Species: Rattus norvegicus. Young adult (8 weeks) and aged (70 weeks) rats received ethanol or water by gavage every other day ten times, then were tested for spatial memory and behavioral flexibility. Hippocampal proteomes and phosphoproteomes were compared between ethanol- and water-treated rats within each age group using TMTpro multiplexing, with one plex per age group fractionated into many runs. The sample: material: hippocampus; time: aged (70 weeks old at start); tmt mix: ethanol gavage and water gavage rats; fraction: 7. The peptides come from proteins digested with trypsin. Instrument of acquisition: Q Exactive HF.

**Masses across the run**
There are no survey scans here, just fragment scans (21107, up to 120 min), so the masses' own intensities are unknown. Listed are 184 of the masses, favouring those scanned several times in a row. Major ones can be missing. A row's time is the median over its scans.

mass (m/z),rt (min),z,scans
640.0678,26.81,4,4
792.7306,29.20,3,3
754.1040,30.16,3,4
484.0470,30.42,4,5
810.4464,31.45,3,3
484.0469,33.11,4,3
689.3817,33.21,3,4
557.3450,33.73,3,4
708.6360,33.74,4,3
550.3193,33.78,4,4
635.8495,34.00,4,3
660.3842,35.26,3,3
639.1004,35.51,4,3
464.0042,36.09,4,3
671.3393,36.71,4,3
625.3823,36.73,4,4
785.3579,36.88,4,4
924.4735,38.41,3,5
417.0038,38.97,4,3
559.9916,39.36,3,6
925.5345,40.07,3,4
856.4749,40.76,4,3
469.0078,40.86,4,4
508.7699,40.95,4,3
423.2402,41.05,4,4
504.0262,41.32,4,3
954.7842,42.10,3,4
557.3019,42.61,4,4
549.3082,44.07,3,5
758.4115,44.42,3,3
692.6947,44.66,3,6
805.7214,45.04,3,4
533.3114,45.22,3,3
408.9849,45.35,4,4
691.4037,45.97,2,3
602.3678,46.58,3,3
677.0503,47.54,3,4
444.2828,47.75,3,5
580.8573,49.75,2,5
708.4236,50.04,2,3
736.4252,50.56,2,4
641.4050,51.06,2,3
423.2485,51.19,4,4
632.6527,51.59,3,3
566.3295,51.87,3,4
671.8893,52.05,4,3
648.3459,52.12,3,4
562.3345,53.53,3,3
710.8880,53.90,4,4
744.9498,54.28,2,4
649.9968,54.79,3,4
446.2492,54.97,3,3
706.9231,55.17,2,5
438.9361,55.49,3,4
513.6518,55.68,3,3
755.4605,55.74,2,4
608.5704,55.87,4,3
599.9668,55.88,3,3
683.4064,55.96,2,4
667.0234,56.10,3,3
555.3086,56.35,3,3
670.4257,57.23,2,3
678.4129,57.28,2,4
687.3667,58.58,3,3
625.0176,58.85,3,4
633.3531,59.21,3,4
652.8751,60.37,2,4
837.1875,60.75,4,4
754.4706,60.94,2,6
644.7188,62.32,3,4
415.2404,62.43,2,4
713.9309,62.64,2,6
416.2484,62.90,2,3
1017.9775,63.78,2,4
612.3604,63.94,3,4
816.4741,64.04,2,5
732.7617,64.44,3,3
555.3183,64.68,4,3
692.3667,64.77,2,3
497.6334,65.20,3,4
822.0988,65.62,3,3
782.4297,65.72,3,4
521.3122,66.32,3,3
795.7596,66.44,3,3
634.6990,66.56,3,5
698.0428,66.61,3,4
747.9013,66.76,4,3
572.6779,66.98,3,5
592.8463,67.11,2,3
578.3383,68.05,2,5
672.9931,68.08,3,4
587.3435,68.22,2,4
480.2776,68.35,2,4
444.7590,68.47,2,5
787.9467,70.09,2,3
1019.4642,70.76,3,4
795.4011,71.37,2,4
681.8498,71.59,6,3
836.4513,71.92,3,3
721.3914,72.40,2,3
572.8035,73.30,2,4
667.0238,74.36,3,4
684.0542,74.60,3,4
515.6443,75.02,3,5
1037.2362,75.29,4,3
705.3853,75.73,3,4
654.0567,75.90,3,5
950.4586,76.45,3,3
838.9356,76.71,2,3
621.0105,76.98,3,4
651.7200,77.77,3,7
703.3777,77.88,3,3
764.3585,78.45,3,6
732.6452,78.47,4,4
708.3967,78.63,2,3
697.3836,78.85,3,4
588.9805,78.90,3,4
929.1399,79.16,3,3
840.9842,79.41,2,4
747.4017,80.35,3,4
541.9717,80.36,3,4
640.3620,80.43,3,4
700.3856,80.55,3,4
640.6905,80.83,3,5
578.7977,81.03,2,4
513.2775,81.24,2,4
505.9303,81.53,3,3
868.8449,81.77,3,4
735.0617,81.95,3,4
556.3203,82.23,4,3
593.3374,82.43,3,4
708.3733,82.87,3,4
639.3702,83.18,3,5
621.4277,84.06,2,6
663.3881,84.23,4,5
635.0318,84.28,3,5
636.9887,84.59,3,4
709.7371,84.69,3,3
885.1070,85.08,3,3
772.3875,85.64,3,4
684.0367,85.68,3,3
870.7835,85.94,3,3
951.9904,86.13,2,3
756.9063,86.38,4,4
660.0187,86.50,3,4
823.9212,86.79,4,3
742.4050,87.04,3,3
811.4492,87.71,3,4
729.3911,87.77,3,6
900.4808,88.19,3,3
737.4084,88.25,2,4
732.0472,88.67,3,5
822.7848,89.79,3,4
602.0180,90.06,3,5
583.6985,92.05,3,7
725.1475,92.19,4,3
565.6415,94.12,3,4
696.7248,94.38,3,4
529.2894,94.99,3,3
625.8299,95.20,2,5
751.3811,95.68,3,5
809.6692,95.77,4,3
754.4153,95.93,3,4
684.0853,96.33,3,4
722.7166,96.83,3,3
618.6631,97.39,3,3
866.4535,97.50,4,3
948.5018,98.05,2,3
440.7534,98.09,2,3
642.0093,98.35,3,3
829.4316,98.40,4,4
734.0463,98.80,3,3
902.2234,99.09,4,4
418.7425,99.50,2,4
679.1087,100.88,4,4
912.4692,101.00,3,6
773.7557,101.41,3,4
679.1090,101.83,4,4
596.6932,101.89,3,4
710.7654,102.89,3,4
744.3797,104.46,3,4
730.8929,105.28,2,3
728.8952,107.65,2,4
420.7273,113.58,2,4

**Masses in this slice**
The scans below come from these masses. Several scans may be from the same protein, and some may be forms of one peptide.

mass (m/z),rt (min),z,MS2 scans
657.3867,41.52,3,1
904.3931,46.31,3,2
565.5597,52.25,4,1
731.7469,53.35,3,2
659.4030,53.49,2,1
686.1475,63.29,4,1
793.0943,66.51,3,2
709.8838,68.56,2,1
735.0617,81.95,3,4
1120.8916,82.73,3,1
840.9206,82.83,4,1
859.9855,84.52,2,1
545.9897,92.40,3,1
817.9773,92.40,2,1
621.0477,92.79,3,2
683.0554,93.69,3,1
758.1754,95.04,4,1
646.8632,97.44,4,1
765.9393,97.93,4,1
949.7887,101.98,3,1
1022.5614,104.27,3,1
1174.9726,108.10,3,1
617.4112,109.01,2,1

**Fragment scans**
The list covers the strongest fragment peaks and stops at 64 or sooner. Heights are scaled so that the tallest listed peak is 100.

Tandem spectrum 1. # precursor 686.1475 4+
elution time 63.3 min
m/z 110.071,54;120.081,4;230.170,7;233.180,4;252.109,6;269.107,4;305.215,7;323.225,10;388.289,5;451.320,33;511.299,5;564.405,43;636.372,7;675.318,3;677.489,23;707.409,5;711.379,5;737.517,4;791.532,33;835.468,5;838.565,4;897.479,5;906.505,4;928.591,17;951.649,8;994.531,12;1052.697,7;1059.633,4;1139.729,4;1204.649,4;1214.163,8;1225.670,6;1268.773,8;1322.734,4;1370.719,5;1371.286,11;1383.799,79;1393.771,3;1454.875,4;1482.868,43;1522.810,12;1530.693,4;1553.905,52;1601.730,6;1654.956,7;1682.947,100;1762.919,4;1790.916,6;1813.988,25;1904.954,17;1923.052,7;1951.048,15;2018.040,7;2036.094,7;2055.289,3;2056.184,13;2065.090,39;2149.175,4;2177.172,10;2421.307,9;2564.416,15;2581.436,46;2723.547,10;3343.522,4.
Fragment annotation: 451.320 [y1 +K(tmtpro)] | 564.405 [y2 +L] | 677.489 [y3 +I] | 791.532 [y4 +N] | 928.591 [y5 +H] | 1059.633 [y6 +M] | 1790.916 [y13] | 737.517 [b1 +(tmtpro)-K(tmtpro)] | 838.565 [b2 +T] | 951.649 [b3 +I] | 1052.697 [b4 +T] | 1139.729 [b5 +S] | 1268.773 [b6 +E] | 1383.799 [b7 +D] | 1482.868 [b8 +V] | 1553.905 [b9 +A] | 1682.947 [b10 +E] | 1813.988 [b11 +M] | 1951.048 [b12 +H] | 2065.090 [b13 +N] | 1454.875 [a8] | 1654.956 [a10] | 1923.052 [a12] | 1371.286 [p++] | 252.109 [internal-HN] | 269.107 [internal-MH] | 110.071 [imm(H)] | 305.215 [intact tag]
Best candidate: (tmtpro)-K(tmtpro)TITSEDVAEMHNILK(tmtpro), probability 99%
Protein: Phosphatidylinositol 5-phosphate 4-kinase type-2 alpha (Pip4k2a, Q9R0I8)

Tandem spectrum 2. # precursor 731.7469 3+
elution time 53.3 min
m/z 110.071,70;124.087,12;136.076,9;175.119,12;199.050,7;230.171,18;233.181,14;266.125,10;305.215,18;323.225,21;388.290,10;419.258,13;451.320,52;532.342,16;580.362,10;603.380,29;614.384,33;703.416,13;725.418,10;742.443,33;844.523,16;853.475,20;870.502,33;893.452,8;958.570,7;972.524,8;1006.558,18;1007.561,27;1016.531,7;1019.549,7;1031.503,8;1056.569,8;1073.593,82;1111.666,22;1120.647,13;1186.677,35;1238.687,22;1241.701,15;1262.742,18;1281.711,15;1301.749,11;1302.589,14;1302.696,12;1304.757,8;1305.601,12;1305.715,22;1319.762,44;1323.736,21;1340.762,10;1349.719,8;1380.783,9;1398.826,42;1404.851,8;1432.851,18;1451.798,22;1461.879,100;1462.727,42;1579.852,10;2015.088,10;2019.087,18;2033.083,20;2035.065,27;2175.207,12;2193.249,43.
Fragment annotation: 451.320 [y1 +K(tmtpro)] | 614.384 [y2 +Y] | 742.443 [y3 +Q] | 870.502 [y4 +Q] | 1007.561 [y5 +H] | 1120.647 [y6 +I] | 1349.719 [y8 +ND] | 419.258 [b1 +(tmtpro)-N] | 532.342 [b2 +L] | 603.380 [b3 +A] | 844.523 [b5 +QL] | 958.570 [b6 +N] | 1073.593 [b7 +D] | 1186.677 [b8 +I] | 1323.736 [b9 +H] | 1451.798 [b10 +Q] | 1579.852 [b11 +Q] | 725.418 [y3-NH3] | 853.475 [y4-NH3] | 1056.569 [b7-NH3] | 1305.715 [b9-H2O] | 266.125 [internal-HQ] | 110.071 [imm(H)] | 136.076 [imm(Y)] | 305.215 [intact tag]
Best candidate: (tmtpro)-NLAQLNDIHQQYK(tmtpro), probability 99%
Protein: Coiled-coil domain-containing protein 134 (Ccdc134, Q5M862)

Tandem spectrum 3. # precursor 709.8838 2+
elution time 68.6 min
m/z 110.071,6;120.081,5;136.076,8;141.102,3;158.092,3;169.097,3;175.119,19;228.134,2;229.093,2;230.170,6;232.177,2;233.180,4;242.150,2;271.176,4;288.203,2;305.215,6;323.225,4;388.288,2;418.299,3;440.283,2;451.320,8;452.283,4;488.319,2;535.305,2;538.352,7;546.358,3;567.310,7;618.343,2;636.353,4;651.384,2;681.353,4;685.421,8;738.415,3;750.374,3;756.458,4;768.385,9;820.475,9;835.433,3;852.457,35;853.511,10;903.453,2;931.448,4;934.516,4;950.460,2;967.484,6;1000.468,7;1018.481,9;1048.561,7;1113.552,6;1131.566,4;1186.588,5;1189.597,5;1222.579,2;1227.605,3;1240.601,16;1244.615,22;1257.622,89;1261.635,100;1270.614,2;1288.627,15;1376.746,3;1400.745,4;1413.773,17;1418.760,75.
Fragment annotation: 175.119 [y1 +R] | 288.203 [y2 +L] | 488.319 [y4 +SL] | 651.384 [y5 +Y] | 738.415 [y6 +S] | 852.457 [y7 +N] | 967.484 [y8 +D] | 452.283 [b1 +(tmtpro)-F] | 567.310 [b2 +D] | 681.353 [b3 +N] | 768.385 [b4 +S] | 931.448 [b5 +Y] | 1018.481 [b6 +S] | 1131.566 [b7 +L] | 158.092 [y1-NH3] | 271.176 [y2-NH3] | 835.433 [y7-NH3] | 950.460 [y8-NH3] | 750.374 [b4-H2O] | 1000.468 [b6-H2O] | 1113.552 [b7-H2O] | 903.453 [a5] | 1418.760 [p] | 120.081 [imm(F)] | 136.076 [imm(Y)] | 305.215 [intact tag]
Best candidate: (tmtpro)-FDNSYSLLR, probability 99%
Protein: GOLD domain-containing protein (Tmed8, A0ABK0M1P8)

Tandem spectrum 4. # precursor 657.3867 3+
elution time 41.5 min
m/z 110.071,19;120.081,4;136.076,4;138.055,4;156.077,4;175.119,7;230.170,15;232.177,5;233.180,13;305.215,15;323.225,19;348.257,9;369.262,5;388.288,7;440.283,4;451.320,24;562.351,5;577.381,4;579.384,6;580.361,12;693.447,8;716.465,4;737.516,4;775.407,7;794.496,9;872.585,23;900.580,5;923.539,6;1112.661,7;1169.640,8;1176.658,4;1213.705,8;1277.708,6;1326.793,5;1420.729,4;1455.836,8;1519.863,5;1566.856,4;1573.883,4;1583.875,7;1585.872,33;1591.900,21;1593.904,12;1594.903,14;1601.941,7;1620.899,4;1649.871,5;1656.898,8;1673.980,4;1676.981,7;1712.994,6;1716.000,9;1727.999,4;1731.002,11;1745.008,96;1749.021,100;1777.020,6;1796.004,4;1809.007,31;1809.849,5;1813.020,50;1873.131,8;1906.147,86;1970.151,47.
Fragment annotation: 451.320 [y1 +K(tmtpro)] | 580.361 [y2 +E] | 693.447 [y3 +I] | 794.496 [y4 +T] | 923.539 [y5 +E] | 737.516 [b1 +(tmtpro)-K(tmtpro)] | 369.262 [b1++] | 900.580 [b2 +Y] | 1176.658 [b4 +M(ox)E] | 1277.708 [b5 +T] | 562.351 [y2-H2O] | 1169.640 [y7-CH4SO] | 1112.661 [b4-CH4SO] | 1213.705 [b5-CH4SO] | 1326.793 [b6-CH4SO] | 1455.836 [b7-CH4SO] | 872.585 [a2] | 1970.151 [p] | 136.076 [imm(Y)] | 305.215 [intact tag]
Best candidate: (tmtpro)-K(tmtpro)YM(ox)ETIEK(tmtpro), probability 90%
Protein: Protein phosphatase 1 regulatory subunit 21 (Ppp1r21, F1LYZ8)

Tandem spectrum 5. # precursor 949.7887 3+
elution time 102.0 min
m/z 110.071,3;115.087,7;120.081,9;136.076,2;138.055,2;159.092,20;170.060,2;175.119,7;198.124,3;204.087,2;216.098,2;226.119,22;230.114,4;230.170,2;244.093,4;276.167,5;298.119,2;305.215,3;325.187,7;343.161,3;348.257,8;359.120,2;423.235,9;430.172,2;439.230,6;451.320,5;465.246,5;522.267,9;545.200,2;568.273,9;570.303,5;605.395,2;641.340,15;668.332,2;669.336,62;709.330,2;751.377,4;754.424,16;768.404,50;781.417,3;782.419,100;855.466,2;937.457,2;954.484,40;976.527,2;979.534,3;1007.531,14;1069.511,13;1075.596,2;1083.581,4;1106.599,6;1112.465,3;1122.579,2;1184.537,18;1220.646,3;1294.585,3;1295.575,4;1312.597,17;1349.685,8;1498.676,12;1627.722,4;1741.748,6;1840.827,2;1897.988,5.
Fragment annotation: 175.119 [y1 +R] | 276.167 [y2 +T] | 423.235 [y3 +F] | 570.303 [y4 +F] | 768.404 [y6 +PT] | 954.484 [y7 +W] | 1069.511 [y8 +D] | 1184.537 [y9 +D] | 1312.597 [y10 +Q] | 1498.676 [y11 +W] | 1627.722 [y12 +E] | 1741.748 [y13 +N] | 1840.827 [y14 +V] | 465.246 [b1 +(tmtpro)-C(cam)] | 522.267 [b2 +G] | 669.336 [b3 +F] | 782.419 [b4 +I] | 1007.531 [b6 +PQ] | 1106.599 [b7 +V] | 1220.646 [b8 +N] | 1349.685 [b9 +E] | 751.377 [y6-NH3] | 937.457 [y7-NH3] | 1294.585 [y10-H2O] | 1295.575 [y10-NH3] | 641.340 [a3] | 754.424 [a4] | 979.534 [a6] | 198.124 [internal-PQ-CO] | 216.098 [internal-NE-CO] | 226.119 [internal-PQ] | 244.093 [internal-NE] | 325.187 [internal-PQV] | 343.161 [internal-VNE] | 359.120 [internal-QDD] | 430.172 [internal-NEW] | 439.230 [internal-PQVN] | 545.200 [internal-WQDD] | 568.273 [internal-PQVNE] | 120.081 [imm(F)] | 159.092 [imm(W)] | 305.215 [intact tag]
Best candidate: (tmtpro)-C(cam)GFIPQVNEWQDDWPTFFTR, probability 99%
Protein: protein-ribulosamine 3-kinase (Fn3k, D3ZZU8)

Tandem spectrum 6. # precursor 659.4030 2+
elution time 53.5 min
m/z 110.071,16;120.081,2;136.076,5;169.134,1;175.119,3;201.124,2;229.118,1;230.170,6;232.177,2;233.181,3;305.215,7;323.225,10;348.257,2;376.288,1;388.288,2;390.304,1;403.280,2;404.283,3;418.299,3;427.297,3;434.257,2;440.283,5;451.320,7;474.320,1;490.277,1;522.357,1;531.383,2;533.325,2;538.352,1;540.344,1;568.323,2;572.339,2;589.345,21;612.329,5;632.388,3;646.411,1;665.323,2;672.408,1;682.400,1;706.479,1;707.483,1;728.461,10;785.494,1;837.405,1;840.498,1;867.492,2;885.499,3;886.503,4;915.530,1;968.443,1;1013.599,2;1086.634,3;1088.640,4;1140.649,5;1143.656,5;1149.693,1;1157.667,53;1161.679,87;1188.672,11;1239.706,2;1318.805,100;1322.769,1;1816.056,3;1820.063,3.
Fragment annotation: 451.320 [y1 +K(tmtpro)] | 522.357 [y2 +A] | 706.479 [y4 +AL] | 404.283 [b1 +(tmtpro)-V] | 612.329 [b3 +AD(na)] | 867.492 [b6 +ALA] | 376.288 [a1] | 305.215 [intact tag]
Best candidate: (tmtpro)-VADALAK(tmtpro) and a sodium ion in place of a proton (+21.982 Da), position not fixed by the fragments, probability 40%
Protein: Hemoglobin subunit alpha-1/2 (Hba1, P01946) (or a close relative), if the peptide is right

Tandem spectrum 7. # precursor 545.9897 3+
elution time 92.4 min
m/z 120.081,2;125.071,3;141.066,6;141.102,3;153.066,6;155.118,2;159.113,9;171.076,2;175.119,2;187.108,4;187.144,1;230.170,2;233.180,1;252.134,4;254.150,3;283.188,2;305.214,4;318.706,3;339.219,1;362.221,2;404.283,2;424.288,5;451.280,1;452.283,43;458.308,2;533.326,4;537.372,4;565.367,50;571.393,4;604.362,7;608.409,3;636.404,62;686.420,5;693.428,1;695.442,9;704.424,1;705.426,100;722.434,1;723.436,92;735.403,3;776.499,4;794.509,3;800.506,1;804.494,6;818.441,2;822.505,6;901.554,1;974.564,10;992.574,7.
Fragment annotation: 175.119 [y1 +R] | 458.308 [y4 +AVL] | 571.393 [y5 +L] | 686.420 [y6 +D] | 404.283 [b1 +(tmtpro)-V] | 533.326 [b2 +E] | 604.362 [b3 +A] | 735.403 [b4 +M] | 818.441 [b5-H2O] | 305.214 [intact tag]
Best candidate: (tmtpro)-VEAMTLDLAVLR selected as M+1, probability 90%
Protein: WW domain-containing oxidoreductase (AABR07043897.1, A0ABK0L3D1)

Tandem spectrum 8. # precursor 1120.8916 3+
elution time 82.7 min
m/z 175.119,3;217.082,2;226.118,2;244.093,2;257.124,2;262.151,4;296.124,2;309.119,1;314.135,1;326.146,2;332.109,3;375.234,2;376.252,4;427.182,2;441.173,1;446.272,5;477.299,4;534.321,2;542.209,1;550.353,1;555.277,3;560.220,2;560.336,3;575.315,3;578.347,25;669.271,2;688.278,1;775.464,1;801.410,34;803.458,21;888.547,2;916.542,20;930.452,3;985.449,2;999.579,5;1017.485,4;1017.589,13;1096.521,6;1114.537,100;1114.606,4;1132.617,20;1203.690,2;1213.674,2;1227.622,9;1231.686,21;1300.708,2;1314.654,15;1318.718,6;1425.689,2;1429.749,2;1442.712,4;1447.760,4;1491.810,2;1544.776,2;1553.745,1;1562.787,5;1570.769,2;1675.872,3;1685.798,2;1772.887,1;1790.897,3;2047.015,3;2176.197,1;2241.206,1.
Fragment annotation: 175.119 [y1 +R] | 262.151 [y2 +S] | 375.234 [y3 +L] | 446.272 [y4 +A] | 575.315 [y5 +E] | 801.410 [y7 +PE] | 930.452 [y8 +E] | 1017.485 [y9 +S] | 1114.537 [y10 +P] | 1227.622 [y11 +L] | 1314.654 [y12 +S] | 1442.712 [y13 +Q] | 1570.769 [y14 +Q] | 1685.798 [y15 +D] | 376.252 [b1 +(tmtpro)-A] | 477.299 [b2 +T] | 578.347 [b3 +T] | 803.458 [b5 +PQ] | 916.542 [b6 +L] | 1017.589 [b7 +T] | 1132.617 [b8 +D] | 1231.686 [b9 +V] | 1318.718 [b10 +S] | 1447.760 [b11 +E] | 1562.787 [b12 +D] | 1675.872 [b13 +L] | 1790.897 [b14 +D] | 2047.015 [b16 +QQ] | 1096.521 [y10-H2O] | 1425.689 [y13-NH3] | 1553.745 [y14-NH3] | 560.336 [b3-H2O] | 999.579 [b7-H2O] | 1114.606 [b8-H2O] | 1213.674 [b9-H2O] | 1300.708 [b10-H2O] | 1429.749 [b11-H2O] | 1544.776 [b12-H2O] | 1772.887 [b14-H2O] | 550.353 [a3] | 775.464 [a5] | 888.547 [a6] | 1203.690 [a9] | 217.082 [internal-TD] | 226.118 [internal-PQ] | 244.093 [internal-DQ] | 257.124 [internal-QQ] | 296.124 [internal-PSE-H2O] | 314.135 [internal-PSE] | 332.109 [internal-SED] | 427.182 [internal-PEEA] | 555.277 [internal-PQLTD] | 669.271 [internal-PSEPEE]
Best candidate: (tmtpro)-ATTPQLTDVSEDLDQQSLPSEPEEALSR, probability 99%
Protein: Reticulophagy regulator 2 (Retreg2, Q3MHU5)

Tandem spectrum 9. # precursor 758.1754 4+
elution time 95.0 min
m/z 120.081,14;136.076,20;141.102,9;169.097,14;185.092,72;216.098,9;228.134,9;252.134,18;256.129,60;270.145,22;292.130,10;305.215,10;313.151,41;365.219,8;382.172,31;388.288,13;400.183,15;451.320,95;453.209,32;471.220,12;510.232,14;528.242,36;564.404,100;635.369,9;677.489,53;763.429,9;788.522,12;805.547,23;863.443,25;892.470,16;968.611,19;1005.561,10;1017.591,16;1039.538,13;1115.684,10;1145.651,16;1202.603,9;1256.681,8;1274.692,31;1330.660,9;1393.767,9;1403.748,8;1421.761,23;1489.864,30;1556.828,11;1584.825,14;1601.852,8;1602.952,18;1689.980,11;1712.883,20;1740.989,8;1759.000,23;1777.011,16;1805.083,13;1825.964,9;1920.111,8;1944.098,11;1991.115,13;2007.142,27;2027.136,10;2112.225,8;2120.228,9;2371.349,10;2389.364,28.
Fragment annotation: 451.320 [y1 +K(tmtpro)] | 564.404 [y2 +L] | 677.489 [y3 +L] | 805.547 [y4 +Q] | 968.611 [y5 +Y] | 1115.684 [y6 +F] | 1805.083 [y9 +K(tmtpro)QE] | 1920.111 [y10 +D] | 2007.142 [y11 +S] | 2120.228 [y12 +I] | 2389.364 [y15 +PAT] | 185.092 [b2 +(ac)-AA] | 256.129 [b3 +A] | 313.151 [b4 +G] | 400.183 [b5 +S] | 471.220 [b6 +A] | 528.242 [b7 +G] | 788.522 [y4-NH3] | 2371.349 [y15-H2O] | 382.172 [b5-H2O] | 453.209 [b6-H2O] | 510.232 [b7-H2O] | 228.134 [a3] | 141.102 [internal-PA-CO] | 169.097 [internal-PA] | 216.098 [internal-AGS] | 252.134 [internal-PAT-H2O] | 270.145 [internal-PAT] | 292.130 [internal-YQ] | 635.369 [internal-SDK(tmtpro)] | 763.429 [internal-SDK(tmtpro)Q] | 120.081 [imm(F)] | 136.076 [imm(Y)] | 305.215 [intact tag]
Best candidate: (ac)-AAAGSAGLPATISDK(tmtpro)QEFYQLLK(tmtpro), probability 99%
Protein: Ran-binding protein 6 (Ranbp6, D4A634)

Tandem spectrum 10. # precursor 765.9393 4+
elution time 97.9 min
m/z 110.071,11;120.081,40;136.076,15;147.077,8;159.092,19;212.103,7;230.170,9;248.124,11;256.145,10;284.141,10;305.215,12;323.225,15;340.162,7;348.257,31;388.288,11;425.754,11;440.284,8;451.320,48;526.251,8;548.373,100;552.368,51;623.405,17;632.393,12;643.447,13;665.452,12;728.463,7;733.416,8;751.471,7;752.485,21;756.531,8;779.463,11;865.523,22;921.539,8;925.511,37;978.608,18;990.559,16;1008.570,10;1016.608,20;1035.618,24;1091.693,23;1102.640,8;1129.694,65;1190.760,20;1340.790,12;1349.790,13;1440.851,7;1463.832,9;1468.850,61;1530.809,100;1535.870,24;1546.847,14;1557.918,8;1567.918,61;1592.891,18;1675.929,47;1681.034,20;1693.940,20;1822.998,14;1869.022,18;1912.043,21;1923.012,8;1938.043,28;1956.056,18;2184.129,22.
Fragment annotation: 451.320 [y1 +K(tmtpro)] | 552.368 [y2 +T] | 665.452 [y3 +L] | 752.485 [y4 +S] | 1035.618 [y6 +PW] | 728.463 [b4] | 865.523 [b5 +H] | 978.608 [b6 +I] | 1091.693 [b7 +L] | 1190.760 [b8 +V] | 1535.870 [b11 +C(cam)NA] | 1592.891 [b12 +G] | 1693.940 [b13 +T] | 1912.043 [b15 +FA] | 921.539 [y5-NH3] | 1349.790 [y9-NH3] | 1675.929 [b13-H2O] | 1822.998 [b14-H2O] | 110.071 [imm(H)] | 120.081 [imm(F)] | 159.092 [imm(W)] | 305.215 [intact tag]
Best candidate: (tmtpro)-NVPLHILVC(cam)NAGTFALPWSLTK(tmtpro) selected as M+1, probability 99%
Protein: WW domain-containing oxidoreductase (AABR07043897.1, A0ABK0L3D1)

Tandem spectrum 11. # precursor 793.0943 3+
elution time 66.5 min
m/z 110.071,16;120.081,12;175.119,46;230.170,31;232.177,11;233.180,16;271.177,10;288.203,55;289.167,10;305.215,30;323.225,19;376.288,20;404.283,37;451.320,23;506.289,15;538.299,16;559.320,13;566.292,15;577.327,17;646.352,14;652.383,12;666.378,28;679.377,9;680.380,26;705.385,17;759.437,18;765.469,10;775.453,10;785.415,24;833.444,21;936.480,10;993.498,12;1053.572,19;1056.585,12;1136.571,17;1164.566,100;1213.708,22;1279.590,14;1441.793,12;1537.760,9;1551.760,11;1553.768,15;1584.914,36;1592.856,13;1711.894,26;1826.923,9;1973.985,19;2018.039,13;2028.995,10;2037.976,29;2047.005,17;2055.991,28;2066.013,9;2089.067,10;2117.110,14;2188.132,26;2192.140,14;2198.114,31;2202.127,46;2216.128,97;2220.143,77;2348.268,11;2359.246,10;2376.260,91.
Fragment annotation: 175.119 [y1 +R] | 288.203 [y2 +L] | 1279.590 [y12] | 1711.894 [y13 +K(tmtpro)] | 1826.923 [y14 +D] | 1973.985 [y15 +F] | 404.283 [b1 +(tmtpro)-V] | 666.378 [b3 +FD] | 271.177 [y2-NH3] | 376.288 [a1] | 120.081 [imm(F)] | 305.215 [intact tag]
Best candidate: (tmtpro)-VFDK(tmtpro)ESNGTVM(ox)GAELR, probability 90%
Protein: Myosin light chain 4 (Myl4, P17209)

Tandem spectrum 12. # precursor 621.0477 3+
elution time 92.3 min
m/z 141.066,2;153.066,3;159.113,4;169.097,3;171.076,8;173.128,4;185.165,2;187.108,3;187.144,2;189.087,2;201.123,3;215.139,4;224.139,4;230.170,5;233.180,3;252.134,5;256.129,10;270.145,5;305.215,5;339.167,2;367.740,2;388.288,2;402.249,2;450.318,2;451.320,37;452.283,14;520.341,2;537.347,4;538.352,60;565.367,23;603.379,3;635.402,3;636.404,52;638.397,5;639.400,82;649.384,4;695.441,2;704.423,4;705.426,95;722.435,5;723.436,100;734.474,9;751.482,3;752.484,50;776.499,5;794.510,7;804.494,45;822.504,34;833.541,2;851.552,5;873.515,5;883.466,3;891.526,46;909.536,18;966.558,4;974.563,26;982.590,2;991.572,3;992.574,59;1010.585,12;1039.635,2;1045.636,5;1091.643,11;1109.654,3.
Fragment annotation: 451.320 [y1 +K(tmtpro)] | 538.352 [y2 +S] | 639.400 [y3 +T] | 752.484 [y4 +L] | 851.552 [y5 +V] | 1039.635 [y7 +ST] | 705.426 [y11++] | 452.283 [b1 +(tmtpro)-F] | 565.367 [b2 +L] | 636.404 [b3 +A] | 723.436 [b4 +S] | 822.504 [b5 +V] | 909.536 [b6 +S] | 1010.585 [b7 +T] | 1109.654 [b8 +V] | 520.341 [y2-H2O] | 734.474 [y4-H2O] | 367.740 [y4-H2O++] | 833.541 [y5-H2O] | 804.494 [b5-H2O] | 891.526 [b6-H2O] | 992.574 [b7-H2O] | 1091.643 [b8-H2O] | 695.441 [a4] | 794.510 [a5] | 982.590 [a7] | 159.113 [internal-SV-CO] | 169.097 [internal-SV-H2O] | 171.076 [internal-ST-H2O] | 173.128 [internal-TV-CO] | 187.108 [internal-SV] | 187.144 [internal-LT-CO] | 189.087 [internal-ST] | 201.123 [internal-TV] | 215.139 [internal-LT] | 305.215 [intact tag]
Best candidate: (tmtpro)-FLASVSTVLTSK(tmtpro), probability 99%
Protein: Hemoglobin subunit alpha-1/2 (Hba1, P01946) (or a close relative)

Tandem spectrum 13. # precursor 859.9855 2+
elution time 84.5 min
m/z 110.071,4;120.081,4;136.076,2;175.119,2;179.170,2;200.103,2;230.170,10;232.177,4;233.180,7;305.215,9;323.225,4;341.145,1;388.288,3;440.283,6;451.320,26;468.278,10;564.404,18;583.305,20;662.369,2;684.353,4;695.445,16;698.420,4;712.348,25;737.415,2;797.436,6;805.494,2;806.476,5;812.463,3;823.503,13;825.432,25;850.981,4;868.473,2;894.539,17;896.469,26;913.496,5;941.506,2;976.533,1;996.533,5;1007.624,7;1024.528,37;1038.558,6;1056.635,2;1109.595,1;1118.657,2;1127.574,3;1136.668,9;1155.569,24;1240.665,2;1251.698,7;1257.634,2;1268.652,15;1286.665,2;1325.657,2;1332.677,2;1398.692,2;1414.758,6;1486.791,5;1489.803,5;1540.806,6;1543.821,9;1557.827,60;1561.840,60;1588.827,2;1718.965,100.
Fragment annotation: 451.320 [y1 +K(tmtpro)] | 564.404 [y2 +L] | 695.445 [y3 +M] | 823.503 [y4 +Q] | 894.539 [y5 +A] | 1007.624 [y6 +L] | 1136.668 [y7 +E] | 1251.698 [y8 +D] | 468.278 [b1 +(tmtpro)-Y] | 583.305 [b2 +D] | 712.348 [b3 +E] | 825.432 [b4 +L] | 896.469 [b5 +A] | 1024.528 [b6 +Q] | 1155.569 [b7 +M] | 1268.652 [b8 +L] | 805.494 [y4-H2O] | 806.476 [y4-NH3] | 1118.657 [y7-H2O] | 440.283 [a1] | 684.353 [a3] | 797.436 [a4] | 868.473 [a5] | 996.533 [a6] | 1127.574 [a7] | 1240.665 [a8] | 850.981 [p-H2O++] | 1718.965 [p] | 200.103 [internal-AQ] | 136.076 [imm(Y)] | 305.215 [intact tag]
Best candidate: (tmtpro)-YDELAQMLK(tmtpro), probability 99%
Protein: Monoglyceride lipase (Mgll, Q8R431)

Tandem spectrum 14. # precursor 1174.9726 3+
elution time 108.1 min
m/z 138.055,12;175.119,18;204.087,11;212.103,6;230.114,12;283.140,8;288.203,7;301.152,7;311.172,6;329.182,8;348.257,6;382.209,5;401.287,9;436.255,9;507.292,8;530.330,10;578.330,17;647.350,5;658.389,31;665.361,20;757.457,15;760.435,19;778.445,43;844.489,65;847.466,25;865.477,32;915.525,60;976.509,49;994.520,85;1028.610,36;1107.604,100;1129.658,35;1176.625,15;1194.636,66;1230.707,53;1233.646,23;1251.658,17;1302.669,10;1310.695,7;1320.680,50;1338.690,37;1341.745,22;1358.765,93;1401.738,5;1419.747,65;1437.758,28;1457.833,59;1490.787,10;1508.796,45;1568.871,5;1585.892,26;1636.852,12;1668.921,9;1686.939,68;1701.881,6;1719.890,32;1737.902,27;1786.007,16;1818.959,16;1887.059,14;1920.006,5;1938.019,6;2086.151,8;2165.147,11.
Fragment annotation: 175.119 [y1 +R] | 288.203 [y2 +L] | 401.287 [y3 +L] | 530.330 [y4 +E] | 658.389 [y5 +Q] | 757.457 [y6 +V] | 844.489 [y7 +S] | 915.525 [y8 +A] | 1028.610 [y9 +L] | 1129.658 [y10 +T] | 1230.707 [y11 +T] | 1358.765 [y12 +Q] | 1457.833 [y13 +V] | 1585.892 [y14 +Q] | 1686.939 [y15 +T] | 1786.007 [y16 +V] | 1887.059 [y17 +T] | 2086.151 [y19 +AQ] | 436.255 [b1 +(tmtpro)-M] | 507.292 [b2 +A] | 578.330 [b3 +A] | 665.361 [b4 +S] | 778.445 [b5 +L] | 865.477 [b6 +S] | 994.520 [b7 +E] | 1107.604 [b8 +L] | 1194.636 [b9 +S] | 1251.658 [b10 +G] | 1338.690 [b11 +S] | 1437.758 [b12 +V] | 1508.796 [b13 +A] | 1636.852 [b14 +Q] | 1737.902 [b15 +T] | 1938.019 [b17 +VT] | 2165.147 [b19 +QV] | 1341.745 [y12-NH3] | 1568.871 [y14-NH3] | 1668.921 [y15-H2O] | 647.350 [b4-H2O] | 760.435 [b5-H2O] | 847.466 [b6-H2O] | 976.509 [b7-H2O] | 1176.625 [b9-H2O] | 1233.646 [b10-H2O] | 1320.680 [b11-H2O] | 1419.747 [b12-H2O] | 1490.787 [b13-H2O] | 1719.890 [b15-H2O] | 1818.959 [b16-H2O] | 1920.006 [b17-H2O] | 1310.695 [a11] | 212.103 [internal-QT-H2O] | 230.114 [internal-QT] | 283.140 [internal-AQT-H2O] | 301.152 [internal-AQT] | 311.172 [internal-QTV-H2O] | 329.182 [internal-QTV]
Best candidate: (tmtpro)-MAASLSELSGSVAQTVTQVQTTLASVQELLR, probability 99%
Protein: Peroxisomal membrane protein PEX14 (Pex14, Q642G4)

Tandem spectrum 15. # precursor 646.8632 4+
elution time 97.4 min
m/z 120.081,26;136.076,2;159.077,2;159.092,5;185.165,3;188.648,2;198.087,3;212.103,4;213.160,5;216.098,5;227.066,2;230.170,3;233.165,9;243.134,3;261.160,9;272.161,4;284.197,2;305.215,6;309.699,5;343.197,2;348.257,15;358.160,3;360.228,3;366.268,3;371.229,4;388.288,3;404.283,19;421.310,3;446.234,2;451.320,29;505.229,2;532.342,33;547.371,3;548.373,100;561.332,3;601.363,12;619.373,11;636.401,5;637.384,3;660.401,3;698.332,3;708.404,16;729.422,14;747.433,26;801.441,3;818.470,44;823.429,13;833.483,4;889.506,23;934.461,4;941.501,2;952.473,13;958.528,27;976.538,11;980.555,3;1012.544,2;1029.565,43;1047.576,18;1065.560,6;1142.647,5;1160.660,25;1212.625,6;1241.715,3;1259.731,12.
Fragment annotation: 451.320 [y1 +K(tmtpro)] | 548.373 [y2 +P] | 708.404 [y3 +C(cam)] | 823.429 [y4 +D] | 952.473 [y5 +E] | 1065.560 [y6 +I] | 1212.625 [y7 +F] | 404.283 [b1 +(tmtpro)-V] | 532.342 [b2 +Q] | 619.373 [b3 +S] | 747.433 [b4 +Q] | 818.470 [b5 +A] | 889.506 [b6 +A] | 976.538 [b7 +S] | 1047.576 [b8 +A] | 1160.660 [b9 +L] | 1259.731 [b10 +V] | 934.461 [y5-H2O] | 601.363 [b3-H2O] | 729.422 [b4-H2O] | 801.441 [b5-NH3] | 958.528 [b7-H2O] | 1029.565 [b8-H2O] | 1142.647 [b9-H2O] | 1241.715 [b10-H2O] | 159.077 [internal-AS] | 185.165 [internal-LV-CO] | 198.087 [internal-QS-H2O] | 213.160 [internal-LV] | 216.098 [internal-QS] | 233.165 [internal-IF-CO] | 243.134 [internal-IE] | 261.160 [internal-IF] | 272.161 [internal-SAL] | 284.197 [internal-ALV] | 343.197 [internal-ASAL] | 358.160 [internal-IED] | 360.228 [internal-VIF] | 371.229 [internal-SALV] | 505.229 [internal-FIED] | 120.081 [imm(F)] | 305.215 [intact tag]
Best candidate: (tmtpro)-VQSQAASALVIFIEDC(cam)PK(tmtpro), probability 99%
Protein: Ran-binding protein 6 (Ranbp6, D4A634)

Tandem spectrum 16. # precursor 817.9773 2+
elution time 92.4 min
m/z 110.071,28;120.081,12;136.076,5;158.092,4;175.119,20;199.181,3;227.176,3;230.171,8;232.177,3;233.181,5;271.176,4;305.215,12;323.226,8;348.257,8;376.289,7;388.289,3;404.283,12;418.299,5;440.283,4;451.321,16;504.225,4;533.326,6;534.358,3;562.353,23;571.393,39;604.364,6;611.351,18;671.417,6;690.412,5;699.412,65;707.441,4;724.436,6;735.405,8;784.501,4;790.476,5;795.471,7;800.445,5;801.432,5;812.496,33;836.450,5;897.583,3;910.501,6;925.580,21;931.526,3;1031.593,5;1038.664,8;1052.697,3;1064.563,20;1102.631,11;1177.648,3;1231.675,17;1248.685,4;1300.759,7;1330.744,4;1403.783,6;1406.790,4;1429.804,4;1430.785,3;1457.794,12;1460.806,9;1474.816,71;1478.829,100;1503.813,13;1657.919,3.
Fragment annotation: 175.119 [y1 +R] | 571.393 [y5] | 1031.593 [y9] | 1102.631 [y10 +A] | 1231.675 [y11 +E] | 404.283 [b1 +(tmtpro)-V] | 533.326 [b2 +E] | 604.364 [b3 +A] | 735.405 [b4 +M] | 836.450 [b5 +T] | 1064.563 [b7 +LD] | 1177.648 [b8 +L] | 1248.685 [b9 +A] | 158.092 [y1-NH3] | 271.176 [y2-NH3] | 931.526 [b6-H2O] | 376.289 [a1] | 305.215 [intact tag]
Best candidate: (tmtpro)-VEAMTLDLAVLR, probability 99%
Protein: WW domain-containing oxidoreductase (AABR07043897.1, A0ABK0L3D1)

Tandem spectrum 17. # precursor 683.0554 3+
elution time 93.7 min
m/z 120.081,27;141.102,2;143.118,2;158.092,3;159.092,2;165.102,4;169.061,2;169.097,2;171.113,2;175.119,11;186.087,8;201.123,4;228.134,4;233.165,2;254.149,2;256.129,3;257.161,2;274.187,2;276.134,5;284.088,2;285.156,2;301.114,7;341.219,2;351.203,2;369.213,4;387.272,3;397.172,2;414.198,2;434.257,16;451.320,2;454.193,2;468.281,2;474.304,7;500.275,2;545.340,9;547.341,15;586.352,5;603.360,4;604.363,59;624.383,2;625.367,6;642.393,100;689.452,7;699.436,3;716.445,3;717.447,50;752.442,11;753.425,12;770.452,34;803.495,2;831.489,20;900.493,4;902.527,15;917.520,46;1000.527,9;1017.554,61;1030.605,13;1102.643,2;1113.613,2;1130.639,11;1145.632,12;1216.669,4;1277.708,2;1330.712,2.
Fragment annotation: 175.119 [y1 +R] | 274.187 [y2 +V] | 387.272 [y3 +L] | 474.304 [y4 +S] | 545.340 [y5 +A] | 642.393 [y6 +P] | 770.452 [y7 +Q] | 917.520 [y8 +F] | 1030.605 [y9 +L] | 1145.632 [y10 +D] | 1216.669 [y11 +A] | 1330.712 [y12 +N] | 434.257 [b1 +(tmtpro)-E] | 547.341 [b2 +L] | 604.363 [b3 +G] | 717.447 [b4 +L] | 831.489 [b5 +N] | 902.527 [b6 +A] | 1017.554 [b7 +D] | 1130.639 [b8 +L] | 1277.708 [b9 +F] | 158.092 [y1-NH3] | 257.161 [y2-NH3] | 624.383 [y6-H2O] | 625.367 [y6-NH3] | 752.442 [y7-H2O] | 753.425 [y7-NH3] | 900.493 [y8-NH3] | 586.352 [b3-H2O] | 699.436 [b4-H2O] | 1000.527 [b7-NH3] | 1113.613 [b8-NH3] | 689.452 [a4] | 803.495 [a5] | 1102.643 [a8] | 141.102 [internal-PA-CO] | 143.118 [internal-LG-CO] | 169.097 [internal-PA] | 171.113 [internal-LG] | 186.087 [internal-NA] | 201.123 [internal-SL] | 228.134 [internal-LN] | 256.129 [internal-PAS] | 276.134 [internal-FQ] | 285.156 [internal-GLN] | 301.114 [internal-NAD] | 369.213 [internal-PASL] | 414.198 [internal-LNAD] | 468.281 [internal-PASLV] | 120.081 [imm(F)]
Best candidate: (tmtpro)-ELGLNADLFQPASLVR, probability 99%
Protein: E3 ubiquitin-protein ligase HECTD3 (Hectd3, F1LVZ9)

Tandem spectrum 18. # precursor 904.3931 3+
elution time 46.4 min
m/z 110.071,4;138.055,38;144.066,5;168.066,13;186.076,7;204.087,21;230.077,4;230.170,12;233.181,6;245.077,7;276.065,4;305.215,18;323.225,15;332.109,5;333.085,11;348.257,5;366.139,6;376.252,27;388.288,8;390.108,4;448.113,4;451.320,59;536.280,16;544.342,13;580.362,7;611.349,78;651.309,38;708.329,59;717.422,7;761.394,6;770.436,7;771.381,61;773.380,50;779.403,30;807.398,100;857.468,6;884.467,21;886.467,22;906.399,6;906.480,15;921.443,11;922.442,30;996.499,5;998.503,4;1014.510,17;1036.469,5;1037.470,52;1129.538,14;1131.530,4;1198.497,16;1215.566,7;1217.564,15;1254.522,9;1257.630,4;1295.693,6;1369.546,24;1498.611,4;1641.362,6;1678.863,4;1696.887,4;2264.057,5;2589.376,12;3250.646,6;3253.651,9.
Fragment annotation: 451.320 [y1 +K(tmtpro)] | 611.349 [y2 +C(cam)] | 771.381 [y3 +C(cam)] | 884.467 [y4 +L] | 1215.566 [y7 +SDE] | 376.252 [b1 +(tmtpro)-A] | 536.280 [b2 +C(cam)] | 651.309 [b3 +D] | 708.329 [b4 +G] | 807.398 [b5 +V] | 921.443 [b6 +N] | 1036.469 [b7 +D] | 348.257 [a1] | 779.403 [a5] | 230.077 [internal-ND] | 245.077 [internal-DE] | 276.065 [internal-C(cam)D] | 332.109 [internal-SDE] | 333.085 [internal-C(cam)DG] | 390.108 [internal-NDC(cam)] | 448.113 [internal-DC(cam)GD] | 305.215 [intact tag]
Best candidate: (tmtpro)-AC(cam)DGVNDC(cam)GDQSDELC(cam)C(cam)K(tmtpro), probability 99%
Protein: Complement factor I (Cfi, Q9WUW3)

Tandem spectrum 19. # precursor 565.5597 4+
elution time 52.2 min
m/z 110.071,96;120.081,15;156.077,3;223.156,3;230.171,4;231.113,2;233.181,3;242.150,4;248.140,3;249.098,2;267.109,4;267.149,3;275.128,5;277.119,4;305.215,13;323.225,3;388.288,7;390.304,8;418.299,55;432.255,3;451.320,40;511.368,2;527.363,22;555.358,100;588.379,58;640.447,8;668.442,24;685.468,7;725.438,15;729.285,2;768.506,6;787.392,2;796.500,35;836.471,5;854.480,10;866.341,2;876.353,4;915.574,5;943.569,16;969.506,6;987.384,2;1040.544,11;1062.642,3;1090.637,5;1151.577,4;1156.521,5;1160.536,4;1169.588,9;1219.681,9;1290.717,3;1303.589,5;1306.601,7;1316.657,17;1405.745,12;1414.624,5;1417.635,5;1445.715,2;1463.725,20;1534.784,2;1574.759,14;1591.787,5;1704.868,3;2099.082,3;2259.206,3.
Fragment annotation: 451.320 [y1 +K(tmtpro)] | 588.379 [y2 +H] | 725.438 [y3 +H] | 854.480 [y4 +E] | 969.506 [y5 +D] | 1040.544 [y6 +A] | 1169.588 [y7 +E] | 1316.657 [y8 +F] | 1463.725 [y9 +F] | 1591.787 [y10 +Q] | 1704.868 [y11 +I] | 418.299 [b1 +(tmtpro)-L] | 555.358 [b2 +H] | 668.442 [b3 +I] | 796.500 [b4 +Q] | 943.569 [b5 +F] | 1090.637 [b6 +F] | 1219.681 [b7 +E] | 1290.717 [b8 +A] | 1405.745 [b9 +D] | 1534.784 [b10 +E] | 836.471 [y4-H2O] | 1151.577 [y7-H2O] | 1445.715 [y9-H2O] | 1574.759 [y10-NH3] | 787.392 [y10-H2O++] | 390.304 [a1] | 527.363 [a2] | 640.447 [a3] | 768.506 [a4] | 915.574 [a5] | 1062.642 [a6] | 2259.206 [p] | 242.150 [internal-IQ] | 249.098 [internal-EH-H2O] | 267.109 [internal-EH] | 277.119 [internal-FE] | 110.071 [imm(H)] | 120.081 [imm(F)] | 305.215 [intact tag]
Best candidate: (tmtpro)-LHIQFFEADEHHK(tmtpro), probability 99%
Protein: Protein phosphatase 1 regulatory subunit 21 (Ppp1r21, F1LYZ8)

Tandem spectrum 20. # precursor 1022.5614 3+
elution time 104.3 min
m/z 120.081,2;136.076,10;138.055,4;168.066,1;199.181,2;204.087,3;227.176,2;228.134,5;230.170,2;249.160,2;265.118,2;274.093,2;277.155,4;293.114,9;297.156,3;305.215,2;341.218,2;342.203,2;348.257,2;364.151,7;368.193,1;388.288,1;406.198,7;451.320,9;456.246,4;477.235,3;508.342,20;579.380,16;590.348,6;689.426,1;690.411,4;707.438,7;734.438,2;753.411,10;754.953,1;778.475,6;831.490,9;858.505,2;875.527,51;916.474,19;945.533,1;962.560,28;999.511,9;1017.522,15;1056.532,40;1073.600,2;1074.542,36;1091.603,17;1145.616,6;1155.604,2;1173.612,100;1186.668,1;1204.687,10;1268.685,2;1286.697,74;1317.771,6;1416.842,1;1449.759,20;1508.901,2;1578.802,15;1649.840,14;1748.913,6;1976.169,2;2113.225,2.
Fragment annotation: 451.320 [y1 +K(tmtpro)] | 508.342 [y2 +G] | 579.380 [y3 +A] | 707.438 [y4 +Q] | 778.475 [y5 +A] | 875.527 [y6 +P] | 962.560 [y7 +S] | 1091.603 [y8 +E] | 1204.687 [y9 +L] | 1317.771 [y10 +L] | 1416.842 [y11 +V] | 590.348 [b3 +(tmtpro)-GLD] | 753.411 [b4 +Y] | 916.474 [b5 +Y] | 1017.522 [b6 +T] | 1074.542 [b7 +G] | 1173.612 [b8 +V] | 1286.697 [b9 +I] | 1449.759 [b10 +Y] | 1578.802 [b11 +E] | 1649.840 [b12 +A] | 1748.913 [b13 +V] | 689.426 [y4-H2O] | 690.411 [y4-NH3] | 858.505 [y6-NH3] | 945.533 [y7-NH3] | 1073.600 [y8-H2O] | 1186.668 [y9-H2O] | 999.511 [b6-H2O] | 1056.532 [b7-H2O] | 1155.604 [b8-H2O] | 1268.685 [b9-H2O] | 1145.616 [a8] | 199.181 [internal-LL-CO] | 227.176 [internal-LL] | 249.160 [internal-IY-CO] | 265.118 [internal-YT] | 277.155 [internal-IY] | 293.114 [internal-YE] | 297.156 [internal-PAQ] | 364.151 [internal-YEA] | 368.193 [internal-PAQA] | 406.198 [internal-IYE] | 477.235 [internal-IYEA] | 136.076 [imm(Y)] | 305.215 [intact tag]
Best candidate: (tmtpro)-GLDYYTGVIYEAVLLESPAQAGK(tmtpro), probability 99%
Protein: a variant or close relative of Histidine--tRNA ligase, cytoplasmic (Hars1, Q4QQV4)

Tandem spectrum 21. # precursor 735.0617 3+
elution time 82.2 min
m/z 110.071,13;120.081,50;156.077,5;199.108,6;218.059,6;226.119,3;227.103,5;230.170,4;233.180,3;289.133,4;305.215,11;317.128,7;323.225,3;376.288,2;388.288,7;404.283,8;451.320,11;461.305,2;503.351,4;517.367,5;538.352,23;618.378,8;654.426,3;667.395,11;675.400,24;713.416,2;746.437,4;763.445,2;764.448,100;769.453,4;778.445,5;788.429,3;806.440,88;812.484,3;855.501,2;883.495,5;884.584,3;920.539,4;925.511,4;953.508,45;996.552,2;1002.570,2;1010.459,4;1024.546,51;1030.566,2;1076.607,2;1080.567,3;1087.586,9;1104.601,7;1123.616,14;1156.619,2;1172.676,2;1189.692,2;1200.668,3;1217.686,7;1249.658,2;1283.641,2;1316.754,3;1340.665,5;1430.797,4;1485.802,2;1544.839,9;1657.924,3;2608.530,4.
Fragment annotation: 451.320 [y1 +K(tmtpro)] | 538.352 [y2 +S] | 667.395 [y3 +E] | 764.448 [y4 +P] | 920.539 [y6 +GV] | 1080.567 [y7 +C(cam)] | 404.283 [b1 +(tmtpro)-V] | 503.351 [b2 +V] | 618.378 [b3 +D] | 675.400 [b4 +G] | 806.440 [b5 +M] | 953.508 [b6 +F] | 1024.546 [b7 +A] | 1123.616 [b8 +V] | 1283.641 [b9 +C(cam)] | 1340.665 [b10 +G] | 746.437 [y4-H2O] | 788.429 [b5-H2O] | 376.288 [a1] | 778.445 [a5] | 925.511 [a6] | 996.552 [a7] | 199.108 [internal-PE-CO] | 218.059 [internal-C(cam)G] | 227.103 [internal-PE] | 317.128 [internal-VC(cam)G] | 120.081 [imm(F)] | 305.215 [intact tag]
Best candidate: (tmtpro)-VVDGMFAVC(cam)GVPESK(tmtpro), probability 99%
Protein: a variant or close relative of Histidine--tRNA ligase, cytoplasmic (Hars1, Q4QQV4)

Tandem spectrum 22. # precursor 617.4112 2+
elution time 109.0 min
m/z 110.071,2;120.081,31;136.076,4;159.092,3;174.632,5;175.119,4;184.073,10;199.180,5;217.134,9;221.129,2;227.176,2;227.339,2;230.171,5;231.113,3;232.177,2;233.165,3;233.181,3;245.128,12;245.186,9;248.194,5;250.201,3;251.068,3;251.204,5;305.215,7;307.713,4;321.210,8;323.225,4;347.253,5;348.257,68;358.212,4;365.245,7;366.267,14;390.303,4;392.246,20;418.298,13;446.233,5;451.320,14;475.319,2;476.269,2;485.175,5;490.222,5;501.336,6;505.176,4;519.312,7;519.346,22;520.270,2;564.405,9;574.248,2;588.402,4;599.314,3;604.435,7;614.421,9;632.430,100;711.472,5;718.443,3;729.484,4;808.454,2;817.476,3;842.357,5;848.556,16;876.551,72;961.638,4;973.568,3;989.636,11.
Fragment annotation: 245.186 [y2 +LL] | 418.298 [b1 +(tmtpro)-L] | 519.346 [b2 +T] | 632.430 [b3 +L] | 729.484 [b4 +P] | 876.551 [b5 +F] | 989.636 [b6 +L] | 227.176 [y2-H2O] | 501.336 [b2-H2O] | 614.421 [b3-H2O] | 711.472 [b4-H2O] | 390.303 [a1] | 604.435 [a3] | 848.556 [a5] | 961.638 [a6] | 217.134 [internal-PF-CO] | 245.128 [internal-PF] | 358.212 [internal-LPF] | 120.081 [imm(F)] | 305.215 [intact tag]
Best candidate: (tmtpro)-LTLPFLLL, probability 50%; else (tmtpro)-LTIPFLLI, probability 50%
Protein: Monoglyceride lipase (Mgll, Q8R431)

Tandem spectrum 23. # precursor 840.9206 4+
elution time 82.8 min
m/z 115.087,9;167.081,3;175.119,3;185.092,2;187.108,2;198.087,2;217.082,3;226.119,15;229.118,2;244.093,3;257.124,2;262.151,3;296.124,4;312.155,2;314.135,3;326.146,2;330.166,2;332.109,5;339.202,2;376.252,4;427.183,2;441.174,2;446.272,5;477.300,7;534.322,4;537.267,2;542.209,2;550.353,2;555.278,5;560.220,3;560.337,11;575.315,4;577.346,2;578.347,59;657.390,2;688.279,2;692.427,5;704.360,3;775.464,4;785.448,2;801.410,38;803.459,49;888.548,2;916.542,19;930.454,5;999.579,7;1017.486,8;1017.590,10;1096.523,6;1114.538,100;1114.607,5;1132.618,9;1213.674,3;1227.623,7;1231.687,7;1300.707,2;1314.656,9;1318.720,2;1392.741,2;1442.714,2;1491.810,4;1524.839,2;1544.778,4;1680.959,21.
The same neutral mass as scan 8, in a different charge state and at about the same time. Recurring here: that scan's y5, y7, y8, y9, y10, y11, y12 and y13.
Fragment annotation: 175.119 [y1 +R] | 262.151 [y2 +S] | 446.272 [y4 +AL] | 575.315 [y5 +E] | 704.360 [y6 +E] | 801.410 [y7 +P] | 930.454 [y8 +E] | 1017.486 [y9 +S] | 1114.538 [y10 +P] | 1227.623 [y11 +L] | 1314.656 [y12 +S] | 1442.714 [y13 +Q] | 376.252 [b1 +(tmtpro)-A] | 477.300 [b2 +T] | 578.347 [b3 +T] | 803.459 [b5 +PQ] | 916.542 [b6 +L] | 1017.590 [b7 +T] | 1132.618 [b8 +D] | 1231.687 [b9 +V] | 1318.720 [b10 +S] | 1096.523 [y10-H2O] | 560.337 [b3-H2O] | 657.390 [b4-H2O] | 785.448 [b5-H2O] | 999.579 [b7-H2O] | 1114.607 [b8-H2O] | 1213.674 [b9-H2O] | 1300.707 [b10-H2O] | 1544.778 [b12-H2O] | 550.353 [a3] | 775.464 [a5] | 888.548 [a6] | 167.081 [internal-PS-H2O] | 185.092 [internal-PS] | 187.108 [internal-VS] | 217.082 [internal-TD] | 226.119 [internal-PQ] | 229.118 [internal-DL] | 244.093 [internal-DQ] | 257.124 [internal-QQ] | 296.124 [internal-PSE-H2O] | 312.155 [internal-LTD-H2O] | 314.135 [internal-PSE] | 330.166 [internal-LTD] | 332.109 [internal-SED] | 339.202 [internal-PQL] | 427.183 [internal-PEEA] | 555.278 [internal-PQLTD]
Best candidate: (tmtpro)-ATTPQLTDVSEDLDQQSLPSEPEEALSR, probability 99%
Protein: Reticulophagy regulator 2 (Retreg2, Q3MHU5)

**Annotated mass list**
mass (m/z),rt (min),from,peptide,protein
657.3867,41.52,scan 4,(tmtpro)-K(tmtpro)YM(ox)ETIEK(tmtpro),Ppp1r21
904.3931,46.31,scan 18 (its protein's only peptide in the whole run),(tmtpro)-AC(cam)DGVNDC(cam)GDQSDELC(cam)C(cam)K(tmtpro),Cfi (rests on one peptide)
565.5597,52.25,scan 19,(tmtpro)-LHIQFFEADEHHK(tmtpro),Ppp1r21
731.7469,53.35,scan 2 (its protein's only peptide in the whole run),(tmtpro)-NLAQLNDIHQQYK(tmtpro),Ccdc134 (rests on one peptide)
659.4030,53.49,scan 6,"(tmtpro)-VADALAK(tmtpro) plus a sodium ion in place of a proton (+21.982 Da), site not determined (only a guess)","Hba1 (or a close relative), if the peptide is right"
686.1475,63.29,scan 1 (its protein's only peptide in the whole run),(tmtpro)-K(tmtpro)TITSEDVAEMHNILK(tmtpro),Pip4k2a (rests on one peptide)
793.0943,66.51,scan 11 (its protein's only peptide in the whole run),(tmtpro)-VFDK(tmtpro)ESNGTVM(ox)GAELR,Myl4 (rests on one peptide)
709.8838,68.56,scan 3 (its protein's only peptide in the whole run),(tmtpro)-FDNSYSLLR,Tmed8 (rests on one peptide)
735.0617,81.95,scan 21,(tmtpro)-VVDGMFAVC(cam)GVPESK(tmtpro),a variant or close relative of Hars1
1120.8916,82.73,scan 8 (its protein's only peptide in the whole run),(tmtpro)-ATTPQLTDVSEDLDQQSLPSEPEEALSR,Retreg2 (rests on one peptide)
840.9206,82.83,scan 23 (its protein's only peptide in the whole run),(tmtpro)-ATTPQLTDVSEDLDQQSLPSEPEEALSR,Retreg2 (rests on one peptide)
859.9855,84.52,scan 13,(tmtpro)-YDELAQMLK(tmtpro),Mgll
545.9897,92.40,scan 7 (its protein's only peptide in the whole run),(tmtpro)-VEAMTLDLAVLR selected as M+1,WW domain-containing oxidoreductase (A0ABK0L3D1) (rests on one peptide)
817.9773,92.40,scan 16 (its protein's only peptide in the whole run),(tmtpro)-VEAMTLDLAVLR,WW domain-containing oxidoreductase (A0ABK0L3D1) (rests on one peptide)
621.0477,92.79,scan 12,(tmtpro)-FLASVSTVLTSK(tmtpro),Hba1 (or a close relative)
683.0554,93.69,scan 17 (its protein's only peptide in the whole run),(tmtpro)-ELGLNADLFQPASLVR,Hectd3 (rests on one peptide)
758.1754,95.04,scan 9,(ac)-AAAGSAGLPATISDK(tmtpro)QEFYQLLK(tmtpro),Ranbp6
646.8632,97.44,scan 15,(tmtpro)-VQSQAASALVIFIEDC(cam)PK(tmtpro),Ranbp6
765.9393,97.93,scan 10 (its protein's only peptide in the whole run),(tmtpro)-NVPLHILVC(cam)NAGTFALPWSLTK(tmtpro) selected as M+1,WW domain-containing oxidoreductase (A0ABK0L3D1) (rests on one peptide)
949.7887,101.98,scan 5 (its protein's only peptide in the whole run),(tmtpro)-C(cam)GFIPQVNEWQDDWPTFFTR,Fn3k (rests on one peptide)
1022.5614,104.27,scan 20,(tmtpro)-GLDYYTGVIYEAVLLESPAQAGK(tmtpro),a variant or close relative of Hars1
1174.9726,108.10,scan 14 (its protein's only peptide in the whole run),(tmtpro)-MAASLSELSGSVAQTVTQVQTTLASVQELLR,Pex14 (rests on one peptide)
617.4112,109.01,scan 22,(tmtpro)-LTLPFLLL (I or L uncertain),Mgll

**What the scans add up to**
- Scans 4 and 19: 2 peptides of Protein phosphatase 1 regulatory subunit 21 (Ppp1r21, F1LYZ8). These scans cover residues 122-134 and 164-171 of its 780 residues.
- Scans 7, 10 and 16: 2 peptides of WW domain-containing oxidoreductase (AABR07043897.1, A0ABK0L3D1). These scans cover residues 177-188 and 201-222 of its 426 residues.
- Scans 9 and 15: 2 peptides of Ran-binding protein 6 (Ranbp6, D4A634). These scans cover residues 2-24 and 466-483 of its 1105 residues.
- Scans 13 and 22: 2 peptides of Monoglyceride lipase (Mgll, Q8R431). These scans cover residues 58-66 and 227-234 of its 303 residues.
- Scans 20 and 21: 2 peptides of Histidine--tRNA ligase, cytoplasmic (Hars1, Q4QQV4) or of its close relatives.